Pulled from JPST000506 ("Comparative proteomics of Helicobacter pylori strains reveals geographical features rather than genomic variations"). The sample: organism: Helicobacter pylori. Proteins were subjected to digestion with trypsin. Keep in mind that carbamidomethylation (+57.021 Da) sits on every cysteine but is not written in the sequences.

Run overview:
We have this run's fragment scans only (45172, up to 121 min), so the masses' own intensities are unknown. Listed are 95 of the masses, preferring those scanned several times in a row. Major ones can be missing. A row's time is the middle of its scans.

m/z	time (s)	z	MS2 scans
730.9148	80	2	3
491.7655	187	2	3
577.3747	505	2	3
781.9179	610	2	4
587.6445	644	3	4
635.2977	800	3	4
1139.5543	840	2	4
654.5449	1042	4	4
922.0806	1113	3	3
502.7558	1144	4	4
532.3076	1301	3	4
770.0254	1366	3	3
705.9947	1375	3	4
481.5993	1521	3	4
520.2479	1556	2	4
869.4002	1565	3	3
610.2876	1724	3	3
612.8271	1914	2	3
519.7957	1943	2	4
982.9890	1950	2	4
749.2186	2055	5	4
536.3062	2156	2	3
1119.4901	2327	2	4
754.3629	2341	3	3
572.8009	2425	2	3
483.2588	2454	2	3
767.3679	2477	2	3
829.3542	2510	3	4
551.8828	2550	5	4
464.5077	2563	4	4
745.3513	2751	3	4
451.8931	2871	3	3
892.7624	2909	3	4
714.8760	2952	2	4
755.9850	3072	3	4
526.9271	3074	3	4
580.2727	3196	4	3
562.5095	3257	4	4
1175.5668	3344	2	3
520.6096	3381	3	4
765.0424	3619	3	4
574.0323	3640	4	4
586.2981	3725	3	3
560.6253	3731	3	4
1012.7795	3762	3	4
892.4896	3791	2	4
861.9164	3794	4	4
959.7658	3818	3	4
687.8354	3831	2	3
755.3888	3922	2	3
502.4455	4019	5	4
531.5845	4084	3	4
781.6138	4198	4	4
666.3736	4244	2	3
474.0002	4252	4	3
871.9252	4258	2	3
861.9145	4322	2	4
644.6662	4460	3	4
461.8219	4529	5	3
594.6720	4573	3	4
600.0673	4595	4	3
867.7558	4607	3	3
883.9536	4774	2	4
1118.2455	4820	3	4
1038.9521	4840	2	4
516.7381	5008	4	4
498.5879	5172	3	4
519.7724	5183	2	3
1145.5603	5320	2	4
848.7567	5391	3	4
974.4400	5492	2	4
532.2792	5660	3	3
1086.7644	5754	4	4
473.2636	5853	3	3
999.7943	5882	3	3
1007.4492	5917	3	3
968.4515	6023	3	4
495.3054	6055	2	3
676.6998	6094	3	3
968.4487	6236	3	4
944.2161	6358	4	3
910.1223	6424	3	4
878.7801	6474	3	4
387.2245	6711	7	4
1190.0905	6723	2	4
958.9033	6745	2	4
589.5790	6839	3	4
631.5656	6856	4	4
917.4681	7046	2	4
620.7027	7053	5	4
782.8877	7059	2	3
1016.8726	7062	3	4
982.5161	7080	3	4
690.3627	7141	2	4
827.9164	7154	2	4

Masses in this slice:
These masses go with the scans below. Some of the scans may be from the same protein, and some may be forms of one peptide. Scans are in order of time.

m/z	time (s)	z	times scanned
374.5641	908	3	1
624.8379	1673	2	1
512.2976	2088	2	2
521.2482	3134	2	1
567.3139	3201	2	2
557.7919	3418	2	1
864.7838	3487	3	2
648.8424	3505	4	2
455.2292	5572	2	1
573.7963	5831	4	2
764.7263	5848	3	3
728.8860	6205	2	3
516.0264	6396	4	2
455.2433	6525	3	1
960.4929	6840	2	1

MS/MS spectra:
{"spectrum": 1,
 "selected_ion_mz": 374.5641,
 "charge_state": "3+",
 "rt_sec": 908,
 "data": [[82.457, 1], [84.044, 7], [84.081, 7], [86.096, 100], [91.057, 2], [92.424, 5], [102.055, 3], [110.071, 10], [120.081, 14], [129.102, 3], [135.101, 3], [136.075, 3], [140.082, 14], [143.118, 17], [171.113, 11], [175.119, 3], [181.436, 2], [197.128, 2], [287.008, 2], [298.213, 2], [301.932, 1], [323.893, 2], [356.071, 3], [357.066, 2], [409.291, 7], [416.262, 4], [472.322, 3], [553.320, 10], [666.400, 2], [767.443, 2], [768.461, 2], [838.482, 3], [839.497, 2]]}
Peak labels: [(175.12, "y_1+"), (416.26, "y_3+"), (553.32, "y_4+"), (666.40, "y_5+"), (767.44, "y_6+"), (838.48, "y_7+"), (171.11, "b_2+"), (143.12, "a_2+"), (84.04, "immonium Q-NH3"), (86.10, "immonium L/I"), (110.07, "immonium H")]
ID: LGLATLHQLR
Confidence: confident, 99%

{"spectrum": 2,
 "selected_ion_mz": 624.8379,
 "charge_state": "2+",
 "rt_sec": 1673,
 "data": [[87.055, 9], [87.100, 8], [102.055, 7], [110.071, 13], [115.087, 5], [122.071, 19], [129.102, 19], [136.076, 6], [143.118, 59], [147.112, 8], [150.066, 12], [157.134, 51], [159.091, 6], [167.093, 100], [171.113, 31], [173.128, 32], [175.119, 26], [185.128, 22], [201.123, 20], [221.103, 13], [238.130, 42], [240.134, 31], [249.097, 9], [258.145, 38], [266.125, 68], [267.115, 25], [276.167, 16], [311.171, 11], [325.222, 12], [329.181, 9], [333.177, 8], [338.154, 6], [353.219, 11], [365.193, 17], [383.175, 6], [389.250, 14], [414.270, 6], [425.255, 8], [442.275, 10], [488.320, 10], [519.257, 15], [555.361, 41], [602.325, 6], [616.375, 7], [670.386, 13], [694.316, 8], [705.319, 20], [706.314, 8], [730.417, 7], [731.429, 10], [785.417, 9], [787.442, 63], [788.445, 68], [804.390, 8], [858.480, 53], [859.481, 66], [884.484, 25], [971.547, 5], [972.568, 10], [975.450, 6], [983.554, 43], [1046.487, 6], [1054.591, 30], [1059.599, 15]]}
Peak labels: no ion series assigned
ID: unknown

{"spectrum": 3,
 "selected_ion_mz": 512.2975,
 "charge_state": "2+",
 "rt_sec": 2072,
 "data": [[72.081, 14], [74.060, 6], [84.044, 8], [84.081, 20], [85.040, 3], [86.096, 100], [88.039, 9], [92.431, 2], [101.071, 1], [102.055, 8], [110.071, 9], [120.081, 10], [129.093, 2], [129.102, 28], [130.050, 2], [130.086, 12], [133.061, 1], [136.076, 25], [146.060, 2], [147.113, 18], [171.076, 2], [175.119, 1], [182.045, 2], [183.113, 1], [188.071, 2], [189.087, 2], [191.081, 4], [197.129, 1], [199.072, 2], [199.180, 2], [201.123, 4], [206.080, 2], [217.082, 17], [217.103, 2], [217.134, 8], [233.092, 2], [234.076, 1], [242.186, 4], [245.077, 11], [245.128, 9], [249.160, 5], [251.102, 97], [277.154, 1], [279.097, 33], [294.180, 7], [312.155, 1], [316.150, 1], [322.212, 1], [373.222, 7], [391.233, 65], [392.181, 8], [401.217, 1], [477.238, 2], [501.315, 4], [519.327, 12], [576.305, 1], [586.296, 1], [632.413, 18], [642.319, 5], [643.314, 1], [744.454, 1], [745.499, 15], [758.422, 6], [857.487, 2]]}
Peak labels: [(147.11, "y_1+"), (294.18, "y_2+"), (391.23, "y_3+"), (519.33, "y_4+"), (632.41, "y_5+"), (745.50, "y_6+"), (279.10, "b_2+"), (392.18, "b_3+"), (129.10, "y_1-H2O+"), (130.09, "y_1-NH3+"), (277.15, "y_2-NH3+"), (373.22, "y_3-H2O+"), (501.32, "y_4-H2O+"), (88.04, "a_1+"), (251.10, "a_2+"), (217.13, "int. PF-CO"), (242.19, "int. LK"), (245.13, "int. PF"), (84.08, "immonium K-NH3"), (86.10, "immonium L/I"), (120.08, "immonium F"), (136.08, "immonium Y")]
ID: DYILKPFK
Confidence: confident, 99%

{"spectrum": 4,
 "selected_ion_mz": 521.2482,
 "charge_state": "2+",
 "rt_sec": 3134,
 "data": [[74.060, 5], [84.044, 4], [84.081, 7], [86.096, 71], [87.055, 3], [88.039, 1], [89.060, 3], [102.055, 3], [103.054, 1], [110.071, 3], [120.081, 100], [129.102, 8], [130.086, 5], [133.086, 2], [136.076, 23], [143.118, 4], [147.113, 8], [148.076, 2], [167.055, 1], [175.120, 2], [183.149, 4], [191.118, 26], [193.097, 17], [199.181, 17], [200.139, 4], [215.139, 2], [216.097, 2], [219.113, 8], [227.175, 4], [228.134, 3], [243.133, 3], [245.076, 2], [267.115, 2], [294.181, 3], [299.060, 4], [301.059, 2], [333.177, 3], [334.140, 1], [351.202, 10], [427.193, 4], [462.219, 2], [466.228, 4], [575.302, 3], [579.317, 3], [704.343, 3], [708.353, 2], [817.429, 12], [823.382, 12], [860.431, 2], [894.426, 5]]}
Peak labels: [(147.11, "y_1+"), (294.18, "y_2+"), (351.20, "y_3+"), (466.23, "y_4+"), (579.32, "y_5+"), (708.35, "y_6+"), (823.38, "y_7+"), (894.43, "y_8+"), (219.11, "b_2+"), (334.14, "b_3+"), (129.10, "y_1-H2O+"), (130.09, "y_1-NH3+"), (191.12, "a_2+"), (215.14, "int. EL-CO"), (243.13, "int. EL"), (245.08, "int. DE"), (84.04, "immonium E-H2O"), (84.08, "immonium K-NH3"), (86.10, "immonium L/I"), (88.04, "immonium D"), (102.06, "immonium E"), (120.08, "immonium F")]
ID: FADELDGFK
Confidence: confident, 99%

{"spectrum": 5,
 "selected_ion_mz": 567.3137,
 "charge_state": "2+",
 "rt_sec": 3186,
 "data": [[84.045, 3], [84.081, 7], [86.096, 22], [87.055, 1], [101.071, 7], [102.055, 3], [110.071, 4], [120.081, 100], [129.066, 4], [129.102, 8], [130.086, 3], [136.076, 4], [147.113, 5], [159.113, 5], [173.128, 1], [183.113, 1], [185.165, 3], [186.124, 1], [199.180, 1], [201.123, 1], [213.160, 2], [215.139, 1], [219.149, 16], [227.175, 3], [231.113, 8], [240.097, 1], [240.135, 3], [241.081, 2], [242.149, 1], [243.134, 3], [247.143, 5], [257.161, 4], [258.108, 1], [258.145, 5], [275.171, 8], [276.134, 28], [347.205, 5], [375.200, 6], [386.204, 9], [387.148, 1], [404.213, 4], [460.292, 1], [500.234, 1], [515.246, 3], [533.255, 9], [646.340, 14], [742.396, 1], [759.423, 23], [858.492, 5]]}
Peak labels: [(147.11, "y_1+"), (275.17, "y_2+"), (404.21, "y_3+"), (533.26, "y_4+"), (646.34, "y_5+"), (759.42, "y_6+"), (858.49, "y_7+"), (129.07, "b_2+"), (276.13, "b_3+"), (375.20, "b_4+"), (129.10, "y_1-H2O+"), (130.09, "y_1-NH3+"), (257.16, "y_2-H2O+"), (258.15, "y_2-NH3+"), (386.20, "y_3-H2O+"), (515.25, "y_4-H2O+"), (742.40, "y_6-NH3+"), (101.07, "a_2+"), (347.21, "a_4+"), (185.17, "int. VI-CO"), (199.18, "int. IL-CO"), (213.16, "int. VI"), (215.14, "int. LE-CO"), (219.15, "int. FV-CO"), (227.18, "int. IL"), (240.10, "int. EQ-H2O"), (243.13, "int. LE"), (247.14, "int. FV"), (258.11, "int. EQ"), (387.15, "int. EEQ"), (500.23, "int. LEEQ"), (84.05, "immonium E-H2O"), (84.08, "immonium K-NH3"), (86.10, "immonium L/I"), (102.06, "immonium E"), (120.08, "immonium F")]
ID: GAFVILEEQK
Confidence: confident, 99%

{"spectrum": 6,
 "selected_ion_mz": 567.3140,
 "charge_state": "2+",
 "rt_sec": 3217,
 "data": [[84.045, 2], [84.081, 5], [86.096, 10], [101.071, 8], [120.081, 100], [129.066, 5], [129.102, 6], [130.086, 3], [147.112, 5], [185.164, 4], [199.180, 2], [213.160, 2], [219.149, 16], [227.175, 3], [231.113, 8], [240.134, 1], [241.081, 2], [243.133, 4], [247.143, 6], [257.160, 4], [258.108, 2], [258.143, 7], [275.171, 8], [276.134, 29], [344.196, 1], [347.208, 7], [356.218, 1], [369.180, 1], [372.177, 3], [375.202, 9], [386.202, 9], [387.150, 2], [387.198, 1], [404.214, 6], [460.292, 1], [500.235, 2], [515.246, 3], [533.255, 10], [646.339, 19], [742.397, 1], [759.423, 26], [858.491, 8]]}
Same precursor as scan 5. Shared peaks include scan 5's b_4+, y_1+, y_2+, y_3+, y_4+, y_5+, y_6+ and y_7+.
Peak labels: [(147.11, "y_1+"), (275.17, "y_2+"), (404.21, "y_3+"), (533.26, "y_4+"), (646.34, "y_5+"), (759.42, "y_6+"), (858.49, "y_7+"), (129.07, "b_2+"), (276.13, "b_3+"), (375.20, "b_4+"), (129.10, "y_1-H2O+"), (130.09, "y_1-NH3+"), (257.16, "y_2-H2O+"), (258.14, "y_2-NH3+"), (386.20, "y_3-H2O+"), (515.25, "y_4-H2O+"), (742.40, "y_6-NH3+"), (101.07, "a_2+"), (347.21, "a_4+"), (185.16, "int. VI-CO"), (199.18, "int. IL-CO"), (213.16, "int. VI"), (219.15, "int. FV-CO"), (227.18, "int. IL"), (243.13, "int. LE"), (247.14, "int. FV"), (258.11, "int. EQ"), (356.22, "int. ILE"), (372.18, "int. LEE"), (387.15, "int. EEQ"), (500.24, "int. LEEQ"), (84.05, "immonium E-H2O"), (84.08, "immonium K-NH3"), (86.10, "immonium L/I"), (120.08, "immonium F")]
ID: GAFVILEEQK
Confidence: confident, 99%

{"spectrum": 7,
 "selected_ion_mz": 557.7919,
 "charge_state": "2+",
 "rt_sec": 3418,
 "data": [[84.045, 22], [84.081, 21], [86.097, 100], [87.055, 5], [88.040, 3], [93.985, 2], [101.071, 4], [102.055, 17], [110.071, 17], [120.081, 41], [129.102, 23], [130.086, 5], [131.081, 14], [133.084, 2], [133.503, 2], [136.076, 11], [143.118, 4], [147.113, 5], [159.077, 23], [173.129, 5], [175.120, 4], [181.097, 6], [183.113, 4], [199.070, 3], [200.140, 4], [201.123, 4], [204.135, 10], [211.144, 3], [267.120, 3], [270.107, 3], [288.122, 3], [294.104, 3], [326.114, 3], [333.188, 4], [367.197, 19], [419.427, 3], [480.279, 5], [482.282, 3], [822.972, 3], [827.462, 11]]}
Peak labels: [(147.11, "y_1+"), (204.14, "y_2+"), (367.20, "y_3+"), (480.28, "y_4+"), (827.46, "y_7+"), (159.08, "b_2+"), (288.12, "b_3+"), (129.10, "y_1-H2O+"), (130.09, "y_1-NH3+"), (270.11, "b_3-H2O+"), (131.08, "a_2+"), (173.13, "int. SL-CO"), (183.11, "int. SL-H2O"), (201.12, "int. SL"), (84.05, "immonium E-H2O"), (84.08, "immonium K-NH3"), (86.10, "immonium L/I"), (102.06, "immonium E"), (120.08, "immonium F"), (136.08, "immonium Y")]
ID: TGESLFIYGK
Confidence: confident, 99%

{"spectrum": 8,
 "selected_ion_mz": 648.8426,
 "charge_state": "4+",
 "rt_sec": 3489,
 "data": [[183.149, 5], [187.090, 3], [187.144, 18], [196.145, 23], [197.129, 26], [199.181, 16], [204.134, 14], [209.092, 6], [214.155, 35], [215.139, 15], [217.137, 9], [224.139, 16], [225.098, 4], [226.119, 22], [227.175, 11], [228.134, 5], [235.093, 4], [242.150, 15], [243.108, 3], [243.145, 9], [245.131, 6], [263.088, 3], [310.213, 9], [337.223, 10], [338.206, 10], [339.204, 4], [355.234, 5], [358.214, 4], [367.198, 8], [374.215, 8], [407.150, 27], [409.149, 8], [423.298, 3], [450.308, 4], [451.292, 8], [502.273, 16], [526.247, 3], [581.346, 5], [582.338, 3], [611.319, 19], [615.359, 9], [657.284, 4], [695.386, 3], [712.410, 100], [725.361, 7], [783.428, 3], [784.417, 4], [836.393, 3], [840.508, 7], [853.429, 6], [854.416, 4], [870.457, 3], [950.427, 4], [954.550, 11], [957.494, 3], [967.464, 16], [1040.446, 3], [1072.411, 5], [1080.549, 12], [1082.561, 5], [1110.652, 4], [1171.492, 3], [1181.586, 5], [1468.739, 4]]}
Peak labels: [(374.22, "y_4+"), (502.27, "y_5+"), (615.36, "y_6+"), (712.41, "y_7+"), (840.51, "y_8+"), (954.55, "y_9+"), (1110.65, "y_11+"), (1468.74, "y_14+"), (784.42, "y_15++"), (242.15, "b_2+"), (355.23, "b_3+"), (695.39, "y_7-NH3+"), (224.14, "b_2-H2O+"), (337.22, "b_3-H2O+"), (338.21, "b_3-NH3+"), (450.31, "b_4-H2O+"), (451.29, "b_4-NH3+"), (581.35, "b_5-H2O+"), (582.34, "b_5-NH3+"), (783.43, "b_7-H2O+"), (870.46, "b_8-H2O+"), (611.32, "b_11-NH3++"), (214.16, "a_2+"), (199.18, "int. II-CO"), (217.14, "int. IM-CO"), (225.10, "int. SH"), (227.18, "int. II"), (235.09, "int. MM-CO"), (243.15, "int. NK"), (245.13, "int. IM"), (263.09, "int. MM"), (339.20, "int. PIQ"), (358.21, "int. IIM")]
ID: QIIIMMASHVNEDGVNKPIQAGAR
Confidence: fairly confident, 90%
Apparently also in the isolation window: ITLNQNPFYGK [z=2] - y_2+ 204.13, b_2+ 215.14, y_3+ 367.20, y_6+ 725.36, y_8+ 967.46, y_9+ 1080.55

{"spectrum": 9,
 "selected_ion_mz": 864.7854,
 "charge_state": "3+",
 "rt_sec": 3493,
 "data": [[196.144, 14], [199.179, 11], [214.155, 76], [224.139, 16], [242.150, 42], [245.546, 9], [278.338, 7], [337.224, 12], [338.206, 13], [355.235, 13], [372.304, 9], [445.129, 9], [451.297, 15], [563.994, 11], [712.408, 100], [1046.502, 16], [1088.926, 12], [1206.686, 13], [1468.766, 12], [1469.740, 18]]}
The same neutral mass as scan 8, in a different charge state and at about the same time. Recurring here: that scan's b_2+, b_3+, y_7+ and y_14+.
Peak labels: [(712.41, "y_7+"), (1468.77, "y_14+"), (242.15, "b_2+"), (355.24, "b_3+"), (224.14, "b_2-H2O+"), (337.22, "b_3-H2O+"), (338.21, "b_3-NH3+"), (451.30, "b_4-NH3+"), (214.16, "a_2+")]
ID: QIIIMMASHVNEDGVNKPIQAGAR
Confidence: tentative, 60%

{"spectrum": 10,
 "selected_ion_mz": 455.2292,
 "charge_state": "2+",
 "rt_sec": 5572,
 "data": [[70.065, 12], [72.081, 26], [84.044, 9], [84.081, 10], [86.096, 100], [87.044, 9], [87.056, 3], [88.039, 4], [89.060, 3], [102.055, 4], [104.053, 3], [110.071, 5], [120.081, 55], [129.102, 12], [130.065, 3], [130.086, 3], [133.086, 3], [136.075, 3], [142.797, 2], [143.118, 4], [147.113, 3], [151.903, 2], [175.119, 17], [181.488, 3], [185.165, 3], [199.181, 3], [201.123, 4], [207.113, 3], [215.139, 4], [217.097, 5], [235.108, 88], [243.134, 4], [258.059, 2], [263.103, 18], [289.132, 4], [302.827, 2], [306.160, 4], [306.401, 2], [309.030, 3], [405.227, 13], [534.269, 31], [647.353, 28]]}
Peak labels: [(175.12, "y_1+"), (306.16, "y_2+"), (405.23, "y_3+"), (534.27, "y_4+"), (647.35, "y_5+"), (263.10, "b_2+"), (289.13, "y_2-NH3+"), (88.04, "a_1+"), (235.11, "a_2+"), (215.14, "int. LE-CO"), (243.13, "int. LE"), (72.08, "immonium V"), (84.04, "immonium E-H2O"), (86.10, "immonium L/I"), (102.06, "immonium E"), (104.05, "immonium M"), (120.08, "immonium F")]
ID: DFLEVMR
Confidence: confident, 99%

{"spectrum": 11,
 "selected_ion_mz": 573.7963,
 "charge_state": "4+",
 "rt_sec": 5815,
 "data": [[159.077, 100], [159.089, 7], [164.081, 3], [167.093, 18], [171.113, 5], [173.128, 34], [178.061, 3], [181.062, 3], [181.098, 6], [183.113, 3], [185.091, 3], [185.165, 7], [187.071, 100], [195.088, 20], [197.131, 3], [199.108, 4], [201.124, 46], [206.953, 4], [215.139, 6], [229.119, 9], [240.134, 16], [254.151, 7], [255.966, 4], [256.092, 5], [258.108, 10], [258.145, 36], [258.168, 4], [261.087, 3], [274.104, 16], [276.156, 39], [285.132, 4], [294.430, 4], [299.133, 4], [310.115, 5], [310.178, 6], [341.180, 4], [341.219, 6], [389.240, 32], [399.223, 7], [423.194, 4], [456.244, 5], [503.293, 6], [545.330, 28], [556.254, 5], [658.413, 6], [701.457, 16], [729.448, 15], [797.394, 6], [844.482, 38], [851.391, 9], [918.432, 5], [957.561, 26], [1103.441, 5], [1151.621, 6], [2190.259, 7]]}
Peak labels: [(276.16, "y_2+"), (389.24, "y_3+"), (545.33, "y_5+"), (658.41, "y_6+"), (729.45, "y_7+"), (844.48, "y_8+"), (957.56, "y_9+"), (187.07, "b_2+"), (258.11, "b_3+"), (258.15, "y_2-H2O+"), (159.08, "a_2+"), (167.09, "int. GH-CO"), (171.11, "int. IG"), (173.13, "int. SL-CO"), (183.11, "int. SL-H2O"), (195.09, "int. GH"), (201.12, "int. SL"), (229.12, "int. LD"), (256.09, "int. DAS-H2O"), (274.10, "int. DAS"), (285.13, "int. HF"), (310.12, "int. DGH"), (341.22, "int. AIGV"), (399.22, "int. GVIE")]
ID: ADASLDGHFVQGHIDAIGVIEK
Confidence: fairly confident, 90%

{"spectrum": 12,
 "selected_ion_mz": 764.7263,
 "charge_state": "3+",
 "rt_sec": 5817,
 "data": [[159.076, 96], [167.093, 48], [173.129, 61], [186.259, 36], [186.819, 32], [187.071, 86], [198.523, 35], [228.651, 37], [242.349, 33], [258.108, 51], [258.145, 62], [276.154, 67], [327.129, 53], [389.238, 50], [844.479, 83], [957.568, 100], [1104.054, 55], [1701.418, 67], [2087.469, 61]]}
The same neutral mass as scan 11, at another charge and at about the same time. The peaks in common include scan 11's b_2+, b_3+, y_2+, y_3+, y_8+ and y_9+.
Peak labels: [(276.15, "y_2+"), (389.24, "y_3+"), (844.48, "y_8+"), (957.57, "y_9+"), (187.07, "b_2+"), (258.11, "b_3+"), (258.15, "y_2-H2O+"), (327.13, "b_4-H2O+"), (159.08, "a_2+")]
ID: ADASLDGHFVQGHIDAIGVIEK
Confidence: fairly confident, 90%

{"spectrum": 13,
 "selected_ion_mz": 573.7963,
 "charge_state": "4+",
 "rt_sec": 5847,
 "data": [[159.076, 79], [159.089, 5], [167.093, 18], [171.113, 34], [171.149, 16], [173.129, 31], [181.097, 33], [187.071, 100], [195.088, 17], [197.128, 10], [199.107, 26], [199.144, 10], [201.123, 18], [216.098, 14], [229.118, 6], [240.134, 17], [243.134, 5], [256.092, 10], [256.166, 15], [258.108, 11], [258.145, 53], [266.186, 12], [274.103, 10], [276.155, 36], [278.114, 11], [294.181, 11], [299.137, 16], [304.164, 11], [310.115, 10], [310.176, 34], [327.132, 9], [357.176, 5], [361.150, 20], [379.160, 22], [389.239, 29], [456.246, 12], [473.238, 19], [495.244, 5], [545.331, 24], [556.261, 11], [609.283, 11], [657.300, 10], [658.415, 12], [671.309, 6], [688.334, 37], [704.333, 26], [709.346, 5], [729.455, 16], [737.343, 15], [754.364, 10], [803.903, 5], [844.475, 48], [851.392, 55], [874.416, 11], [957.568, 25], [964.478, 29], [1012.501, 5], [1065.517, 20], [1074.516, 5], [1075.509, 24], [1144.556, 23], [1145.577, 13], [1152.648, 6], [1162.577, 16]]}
Same precursor as scan 11. The peaks in common include scan 11's b_3+, y_2+, y_3+, y_5+, y_6+, y_7+, y_8+ and y_9+.
Peak labels: [(276.16, "y_2+"), (389.24, "y_3+"), (545.33, "y_5+"), (658.42, "y_6+"), (729.46, "y_7+"), (844.48, "y_8+"), (957.57, "y_9+"), (187.07, "b_2+"), (258.11, "b_3+"), (874.42, "b_17++"), (258.15, "y_2-H2O+"), (327.13, "b_4-H2O+"), (159.08, "a_2+"), (256.09, "int. DAS-H2O"), (274.10, "int. DAS"), (310.12, "int. DGH"), (357.18, "int. DAIG")]
ID: ADASLDGHFVQGHIDAIGVIEK
Confidence: fairly confident, 90%
Apparently also in the isolation window: SNRHNQHTVEFGVVVPTIYNTYYK [z=5] - y_2+ 310.18, y_3+ 473.24, b_4+ 495.24, b_5+ 609.28, y_5+ 688.33, b_6+ 737.34, y_6+ 851.39, y_7+ 964.48, b_9+ 1074.52, y_9+ 1162.58

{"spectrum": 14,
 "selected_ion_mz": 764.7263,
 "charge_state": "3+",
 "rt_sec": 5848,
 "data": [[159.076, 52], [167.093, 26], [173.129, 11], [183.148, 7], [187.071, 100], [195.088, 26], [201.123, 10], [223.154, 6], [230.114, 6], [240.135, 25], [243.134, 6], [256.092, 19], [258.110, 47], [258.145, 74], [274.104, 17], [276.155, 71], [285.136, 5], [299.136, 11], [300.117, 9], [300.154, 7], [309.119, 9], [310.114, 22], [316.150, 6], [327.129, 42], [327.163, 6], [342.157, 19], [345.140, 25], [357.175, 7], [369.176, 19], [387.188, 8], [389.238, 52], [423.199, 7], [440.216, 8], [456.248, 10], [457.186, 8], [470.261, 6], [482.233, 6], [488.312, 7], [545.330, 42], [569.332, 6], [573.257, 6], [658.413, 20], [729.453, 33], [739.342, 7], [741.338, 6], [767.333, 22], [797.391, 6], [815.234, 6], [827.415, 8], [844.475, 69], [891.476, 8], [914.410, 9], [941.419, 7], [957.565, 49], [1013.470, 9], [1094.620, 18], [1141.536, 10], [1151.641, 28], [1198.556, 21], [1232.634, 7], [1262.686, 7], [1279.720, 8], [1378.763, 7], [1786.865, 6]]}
The same precursor as scan 12. Shared peaks include that scan's b_2+, b_3+, y_2+, y_3+, y_8+ and y_9+.
Peak labels: [(276.16, "y_2+"), (389.24, "y_3+"), (488.31, "y_4+"), (545.33, "y_5+"), (658.41, "y_6+"), (729.45, "y_7+"), (844.48, "y_8+"), (957.57, "y_9+"), (1094.62, "y_10+"), (1151.64, "y_11+"), (1279.72, "y_12+"), (1378.76, "y_13+"), (187.07, "b_2+"), (258.11, "b_3+"), (345.14, "b_4+"), (573.26, "b_6+"), (767.33, "b_8+"), (914.41, "b_9+"), (1013.47, "b_10+"), (1141.54, "b_11+"), (1198.56, "b_12+"), (258.15, "y_2-H2O+"), (1262.69, "y_12-NH3+"), (327.13, "b_4-H2O+"), (440.22, "b_5-H2O+"), (1786.87, "b_18-H2O+"), (159.08, "a_2+"), (230.11, "a_3+"), (739.34, "a_8+"), (167.09, "int. GH-CO"), (173.13, "int. SL-CO"), (195.09, "int. GH"), (201.12, "int. SL"), (243.13, "int. IE"), (256.09, "int. DAS-H2O"), (274.10, "int. DAS"), (285.14, "int. HF"), (300.15, "int. IDA"), (310.11, "int. DGH"), (316.15, "int. SLD"), (342.16, "int. GHF"), (357.18, "int. DAIG"), (387.19, "int. DASL"), (423.20, "int. LDGH"), (457.19, "int. DGHF")]
ID: ADASLDGHFVQGHIDAIGVIEK
Confidence: confident, 99%

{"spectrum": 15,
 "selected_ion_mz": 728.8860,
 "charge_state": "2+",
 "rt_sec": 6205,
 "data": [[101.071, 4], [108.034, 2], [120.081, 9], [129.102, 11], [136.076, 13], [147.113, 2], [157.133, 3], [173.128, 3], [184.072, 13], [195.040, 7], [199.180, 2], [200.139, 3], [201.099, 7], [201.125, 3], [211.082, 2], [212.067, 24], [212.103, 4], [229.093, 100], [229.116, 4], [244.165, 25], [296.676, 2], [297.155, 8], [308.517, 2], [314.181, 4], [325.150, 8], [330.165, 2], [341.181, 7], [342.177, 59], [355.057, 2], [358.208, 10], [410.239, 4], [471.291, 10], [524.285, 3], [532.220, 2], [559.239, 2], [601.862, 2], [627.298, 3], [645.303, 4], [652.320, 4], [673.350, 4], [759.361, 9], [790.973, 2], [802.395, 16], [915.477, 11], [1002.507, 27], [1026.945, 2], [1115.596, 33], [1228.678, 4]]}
Peak labels: [(147.11, "y_1+"), (244.17, "y_2+"), (358.21, "y_3+"), (471.29, "y_4+"), (673.35, "y_6+"), (802.40, "y_7+"), (915.48, "y_8+"), (1002.51, "y_9+"), (1115.60, "y_10+"), (1228.68, "y_11+"), (229.09, "b_2+"), (342.18, "b_3+"), (129.10, "y_1-H2O+"), (341.18, "y_3-NH3+"), (211.08, "b_2-H2O+"), (212.07, "b_2-NH3+"), (325.15, "b_3-NH3+"), (524.29, "b_5-H2O+"), (201.10, "a_2+"), (314.18, "a_3+"), (173.13, "int. LS-CO"), (201.13, "int. LS"), (212.10, "int. NP"), (229.12, "int. DL"), (330.17, "int. SIE")]
ID: NNILSIESDLNPK
Confidence: confident, 99%

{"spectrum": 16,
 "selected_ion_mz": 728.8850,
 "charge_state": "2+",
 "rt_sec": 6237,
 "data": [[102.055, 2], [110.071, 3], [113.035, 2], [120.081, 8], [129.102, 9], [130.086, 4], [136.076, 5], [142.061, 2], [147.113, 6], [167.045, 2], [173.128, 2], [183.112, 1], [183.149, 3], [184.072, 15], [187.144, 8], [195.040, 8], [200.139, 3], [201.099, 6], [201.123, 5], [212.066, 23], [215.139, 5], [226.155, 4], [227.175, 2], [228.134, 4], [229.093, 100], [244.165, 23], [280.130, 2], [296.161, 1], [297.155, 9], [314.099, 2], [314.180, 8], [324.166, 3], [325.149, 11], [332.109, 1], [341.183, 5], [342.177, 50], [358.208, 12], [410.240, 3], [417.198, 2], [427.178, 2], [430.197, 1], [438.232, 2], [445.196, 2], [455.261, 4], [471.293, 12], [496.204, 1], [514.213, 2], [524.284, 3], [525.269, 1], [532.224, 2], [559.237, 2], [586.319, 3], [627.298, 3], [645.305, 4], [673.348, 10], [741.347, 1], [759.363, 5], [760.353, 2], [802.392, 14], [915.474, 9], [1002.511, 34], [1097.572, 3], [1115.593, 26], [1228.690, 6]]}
Same precursor as scan 15. Recurring here: that scan's y_2+, y_3+, y_4+, y_6+, y_7+, y_8+, y_9+ and y_10+.
Peak labels: [(147.11, "y_1+"), (244.17, "y_2+"), (358.21, "y_3+"), (471.29, "y_4+"), (586.32, "y_5+"), (673.35, "y_6+"), (802.39, "y_7+"), (915.47, "y_8+"), (1002.51, "y_9+"), (1115.59, "y_10+"), (229.09, "b_2+"), (342.18, "b_3+"), (455.26, "b_4+"), (129.10, "y_1-H2O+"), (130.09, "y_1-NH3+"), (226.16, "y_2-H2O+"), (341.18, "y_3-NH3+"), (212.07, "b_2-NH3+"), (324.17, "b_3-H2O+"), (325.15, "b_3-NH3+"), (438.23, "b_4-NH3+"), (524.28, "b_5-H2O+"), (525.27, "b_5-NH3+"), (201.10, "a_2+"), (314.18, "a_3+"), (173.13, "int. LS-CO"), (183.11, "int. LS-H2O"), (200.14, "int. NI-CO"), (201.12, "int. LS"), (227.18, "int. IL"), (228.13, "int. NI"), (314.10, "int. ESD-H2O"), (332.11, "int. ESD"), (417.20, "int. SIES"), (102.06, "immonium E")]
ID: NNILSIESDLNPK
Confidence: confident, 99%

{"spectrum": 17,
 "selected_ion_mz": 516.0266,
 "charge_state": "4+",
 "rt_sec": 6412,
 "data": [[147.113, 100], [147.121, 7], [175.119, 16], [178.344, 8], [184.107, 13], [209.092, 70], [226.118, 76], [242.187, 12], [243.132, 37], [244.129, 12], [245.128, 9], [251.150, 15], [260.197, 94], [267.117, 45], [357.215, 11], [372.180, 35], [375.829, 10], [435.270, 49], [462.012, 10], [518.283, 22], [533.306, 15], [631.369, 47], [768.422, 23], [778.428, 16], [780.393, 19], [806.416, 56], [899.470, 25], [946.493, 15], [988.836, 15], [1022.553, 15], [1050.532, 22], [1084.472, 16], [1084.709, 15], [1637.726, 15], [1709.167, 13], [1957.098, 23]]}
Peak labels: [(147.11, "y_1+"), (260.20, "y_2+"), (518.28, "y_4+"), (631.37, "y_5+"), (768.42, "y_6+"), (899.47, "y_7+"), (244.13, "b_2+"), (357.22, "b_3+"), (242.19, "y_2-H2O+"), (226.12, "b_2-H2O+"), (243.13, "int. LE"), (245.13, "int. PF"), (251.15, "int. HL"), (372.18, "int. LEE")]
ID: DKLERPFYIMHLEELK
Confidence: confident, 99%

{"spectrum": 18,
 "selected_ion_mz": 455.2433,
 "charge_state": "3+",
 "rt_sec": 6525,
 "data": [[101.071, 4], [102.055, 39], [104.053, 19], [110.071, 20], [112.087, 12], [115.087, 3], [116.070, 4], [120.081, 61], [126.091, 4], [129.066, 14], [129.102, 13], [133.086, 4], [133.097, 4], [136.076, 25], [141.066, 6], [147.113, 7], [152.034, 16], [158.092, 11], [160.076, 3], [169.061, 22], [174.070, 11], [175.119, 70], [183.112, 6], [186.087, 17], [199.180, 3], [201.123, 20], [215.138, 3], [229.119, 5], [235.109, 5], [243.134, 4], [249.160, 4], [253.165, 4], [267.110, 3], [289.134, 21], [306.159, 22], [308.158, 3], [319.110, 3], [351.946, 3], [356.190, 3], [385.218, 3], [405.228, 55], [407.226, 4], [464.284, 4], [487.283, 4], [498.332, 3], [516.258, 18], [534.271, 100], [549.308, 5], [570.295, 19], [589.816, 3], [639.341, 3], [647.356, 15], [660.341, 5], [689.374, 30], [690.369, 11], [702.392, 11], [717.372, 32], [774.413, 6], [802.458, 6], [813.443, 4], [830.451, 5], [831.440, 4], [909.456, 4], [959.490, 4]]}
Relative to scan 10, the neutral mass is about 454.26 Da heavier. Recurring here: scan 10's y_1+, y_2+, y_3+, y_4+ and y_5+. Moved by the same mass: that scan's b_2+ to 717.37 (b_6+ here).
Peak labels: [(175.12, "y_1+"), (306.16, "y_2+"), (405.23, "y_3+"), (534.27, "y_4+"), (647.36, "y_5+"), (909.46, "y_7+"), (589.82, "y_9++"), (186.09, "b_2+"), (570.30, "b_5+"), (717.37, "b_6+"), (830.45, "b_7+"), (959.49, "b_8+"), (289.13, "y_2-NH3+"), (516.26, "y_4-H2O+"), (169.06, "b_2-NH3+"), (158.09, "a_2+"), (689.37, "a_6+"), (802.46, "a_7+"), (201.12, "int. EV-CO"), (215.14, "int. LE-CO"), (229.12, "int. EV"), (243.13, "int. LE"), (385.22, "int. IRD"), (101.07, "immonium Q"), (102.06, "immonium E"), (104.05, "immonium M"), (112.09, "immonium R-NH3"), (120.08, "immonium F")]
ID: GQIRDFLEVMR
Confidence: confident, 99%

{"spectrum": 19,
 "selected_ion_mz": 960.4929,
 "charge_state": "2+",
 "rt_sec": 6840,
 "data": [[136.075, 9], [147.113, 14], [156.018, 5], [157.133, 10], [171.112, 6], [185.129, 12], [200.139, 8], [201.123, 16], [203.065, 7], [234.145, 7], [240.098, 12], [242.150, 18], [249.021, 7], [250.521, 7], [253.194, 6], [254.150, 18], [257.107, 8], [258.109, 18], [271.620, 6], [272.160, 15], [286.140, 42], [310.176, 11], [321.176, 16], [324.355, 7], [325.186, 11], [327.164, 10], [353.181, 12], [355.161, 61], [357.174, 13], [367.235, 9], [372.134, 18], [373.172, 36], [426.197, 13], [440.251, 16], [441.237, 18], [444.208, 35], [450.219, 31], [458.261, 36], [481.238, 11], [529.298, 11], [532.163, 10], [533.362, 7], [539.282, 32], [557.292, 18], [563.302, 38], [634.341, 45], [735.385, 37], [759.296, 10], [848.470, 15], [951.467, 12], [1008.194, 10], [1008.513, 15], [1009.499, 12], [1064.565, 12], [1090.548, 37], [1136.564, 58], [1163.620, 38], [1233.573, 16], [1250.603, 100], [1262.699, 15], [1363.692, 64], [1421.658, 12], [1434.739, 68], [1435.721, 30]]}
Peak labels: [(147.11, "y_1+"), (234.15, "y_2+"), (321.18, "y_3+"), (450.22, "y_4+"), (563.30, "y_5+"), (634.34, "y_6+"), (735.39, "y_7+"), (848.47, "y_8+"), (1008.51, "y_9+"), (1136.56, "y_11+"), (1250.60, "y_12+"), (1363.69, "y_13+"), (1434.74, "y_14+"), (171.11, "b_2+"), (286.14, "b_3+"), (373.17, "b_4+"), (557.29, "b_6+"), (1233.57, "y_12-NH3+"), (355.16, "b_4-H2O+"), (539.28, "b_6-H2O+"), (529.30, "a_6+"), (157.13, "int. IA-CO"), (185.13, "int. IA"), (201.12, "int. SI"), (203.07, "int. DS"), (254.15, "int. SIA-H2O"), (272.16, "int. SIA")]
ID: LGDSIAINGACLTAIESSK
Confidence: confident, 99%

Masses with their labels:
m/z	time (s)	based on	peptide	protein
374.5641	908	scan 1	LGLATLHQLR	ATP-dependent DNA helicase RecG (A0A6F8EHY5)
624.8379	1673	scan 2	unknown	-
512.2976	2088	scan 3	DYILKPFK	OriC activity response regulator (A0A2T6NZ40)
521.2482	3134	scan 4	FADELDGFK	ATP-dependent DNA helicase RecG (A0A6F8EHY5)
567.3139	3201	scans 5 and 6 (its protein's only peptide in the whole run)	GAFVILEEQK	jhp_0217 (or a close relative) (rests on one peptide)
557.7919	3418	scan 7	TGESLFIYGK	ATP-dependent DNA helicase RecG (A0A6F8EHY5)
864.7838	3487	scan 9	QIIIMMASHVNEDGVNKPIQAGAR (uncertain)	OriC activity response regulator (A0A2T6NZ40), if the peptide is right
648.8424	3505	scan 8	QIIIMMASHVNEDGVNKPIQAGAR	OriC activity response regulator (A0A2T6NZ40)
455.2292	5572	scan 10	DFLEVMR	Pyruvate kinase (A0A0S1XTT7)
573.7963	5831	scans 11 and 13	ADASLDGHFVQGHIDAIGVIEK	ribE
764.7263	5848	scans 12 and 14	ADASLDGHFVQGHIDAIGVIEK	ribE
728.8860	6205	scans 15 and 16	NNILSIESDLNPK	ribE
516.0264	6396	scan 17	DKLERPFYIMHLEELK	OriC activity response regulator (A0A2T6NZ40)
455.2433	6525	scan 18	GQIRDFLEVMR	Pyruvate kinase (A0A0S1XTT7)
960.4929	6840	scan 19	LGDSIAINGACLTAIESSK	ribE

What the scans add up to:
- Scans 1, 4 and 7: 3 peptides of ATP-dependent DNA helicase RecG (A0A6F8EHY5). These scans cover residues 89-98, 522-531 and 558-566 of its 621 residues.
- Scans 3, 8 and 17: 3 peptides of OriC activity response regulator (HK440_03015, A0A2T6NZ40). These scans cover residues 66-97 and 187-202 of its 298 residues. Scan 9 may belong here too.
- Scans 10 and 18: 2 peptides of Pyruvate kinase (B0X69_04185, A0A0S1XTT7). These scans cover residues 52-62 of its 167 residues.
- Scans 11, 12, 13, 14, 15, 16 and 19: 3 peptides of Riboflavin synthase (ribE, A0AAE7DTT9). These scans cover residues 17-48 and 80-101 of its 206 residues.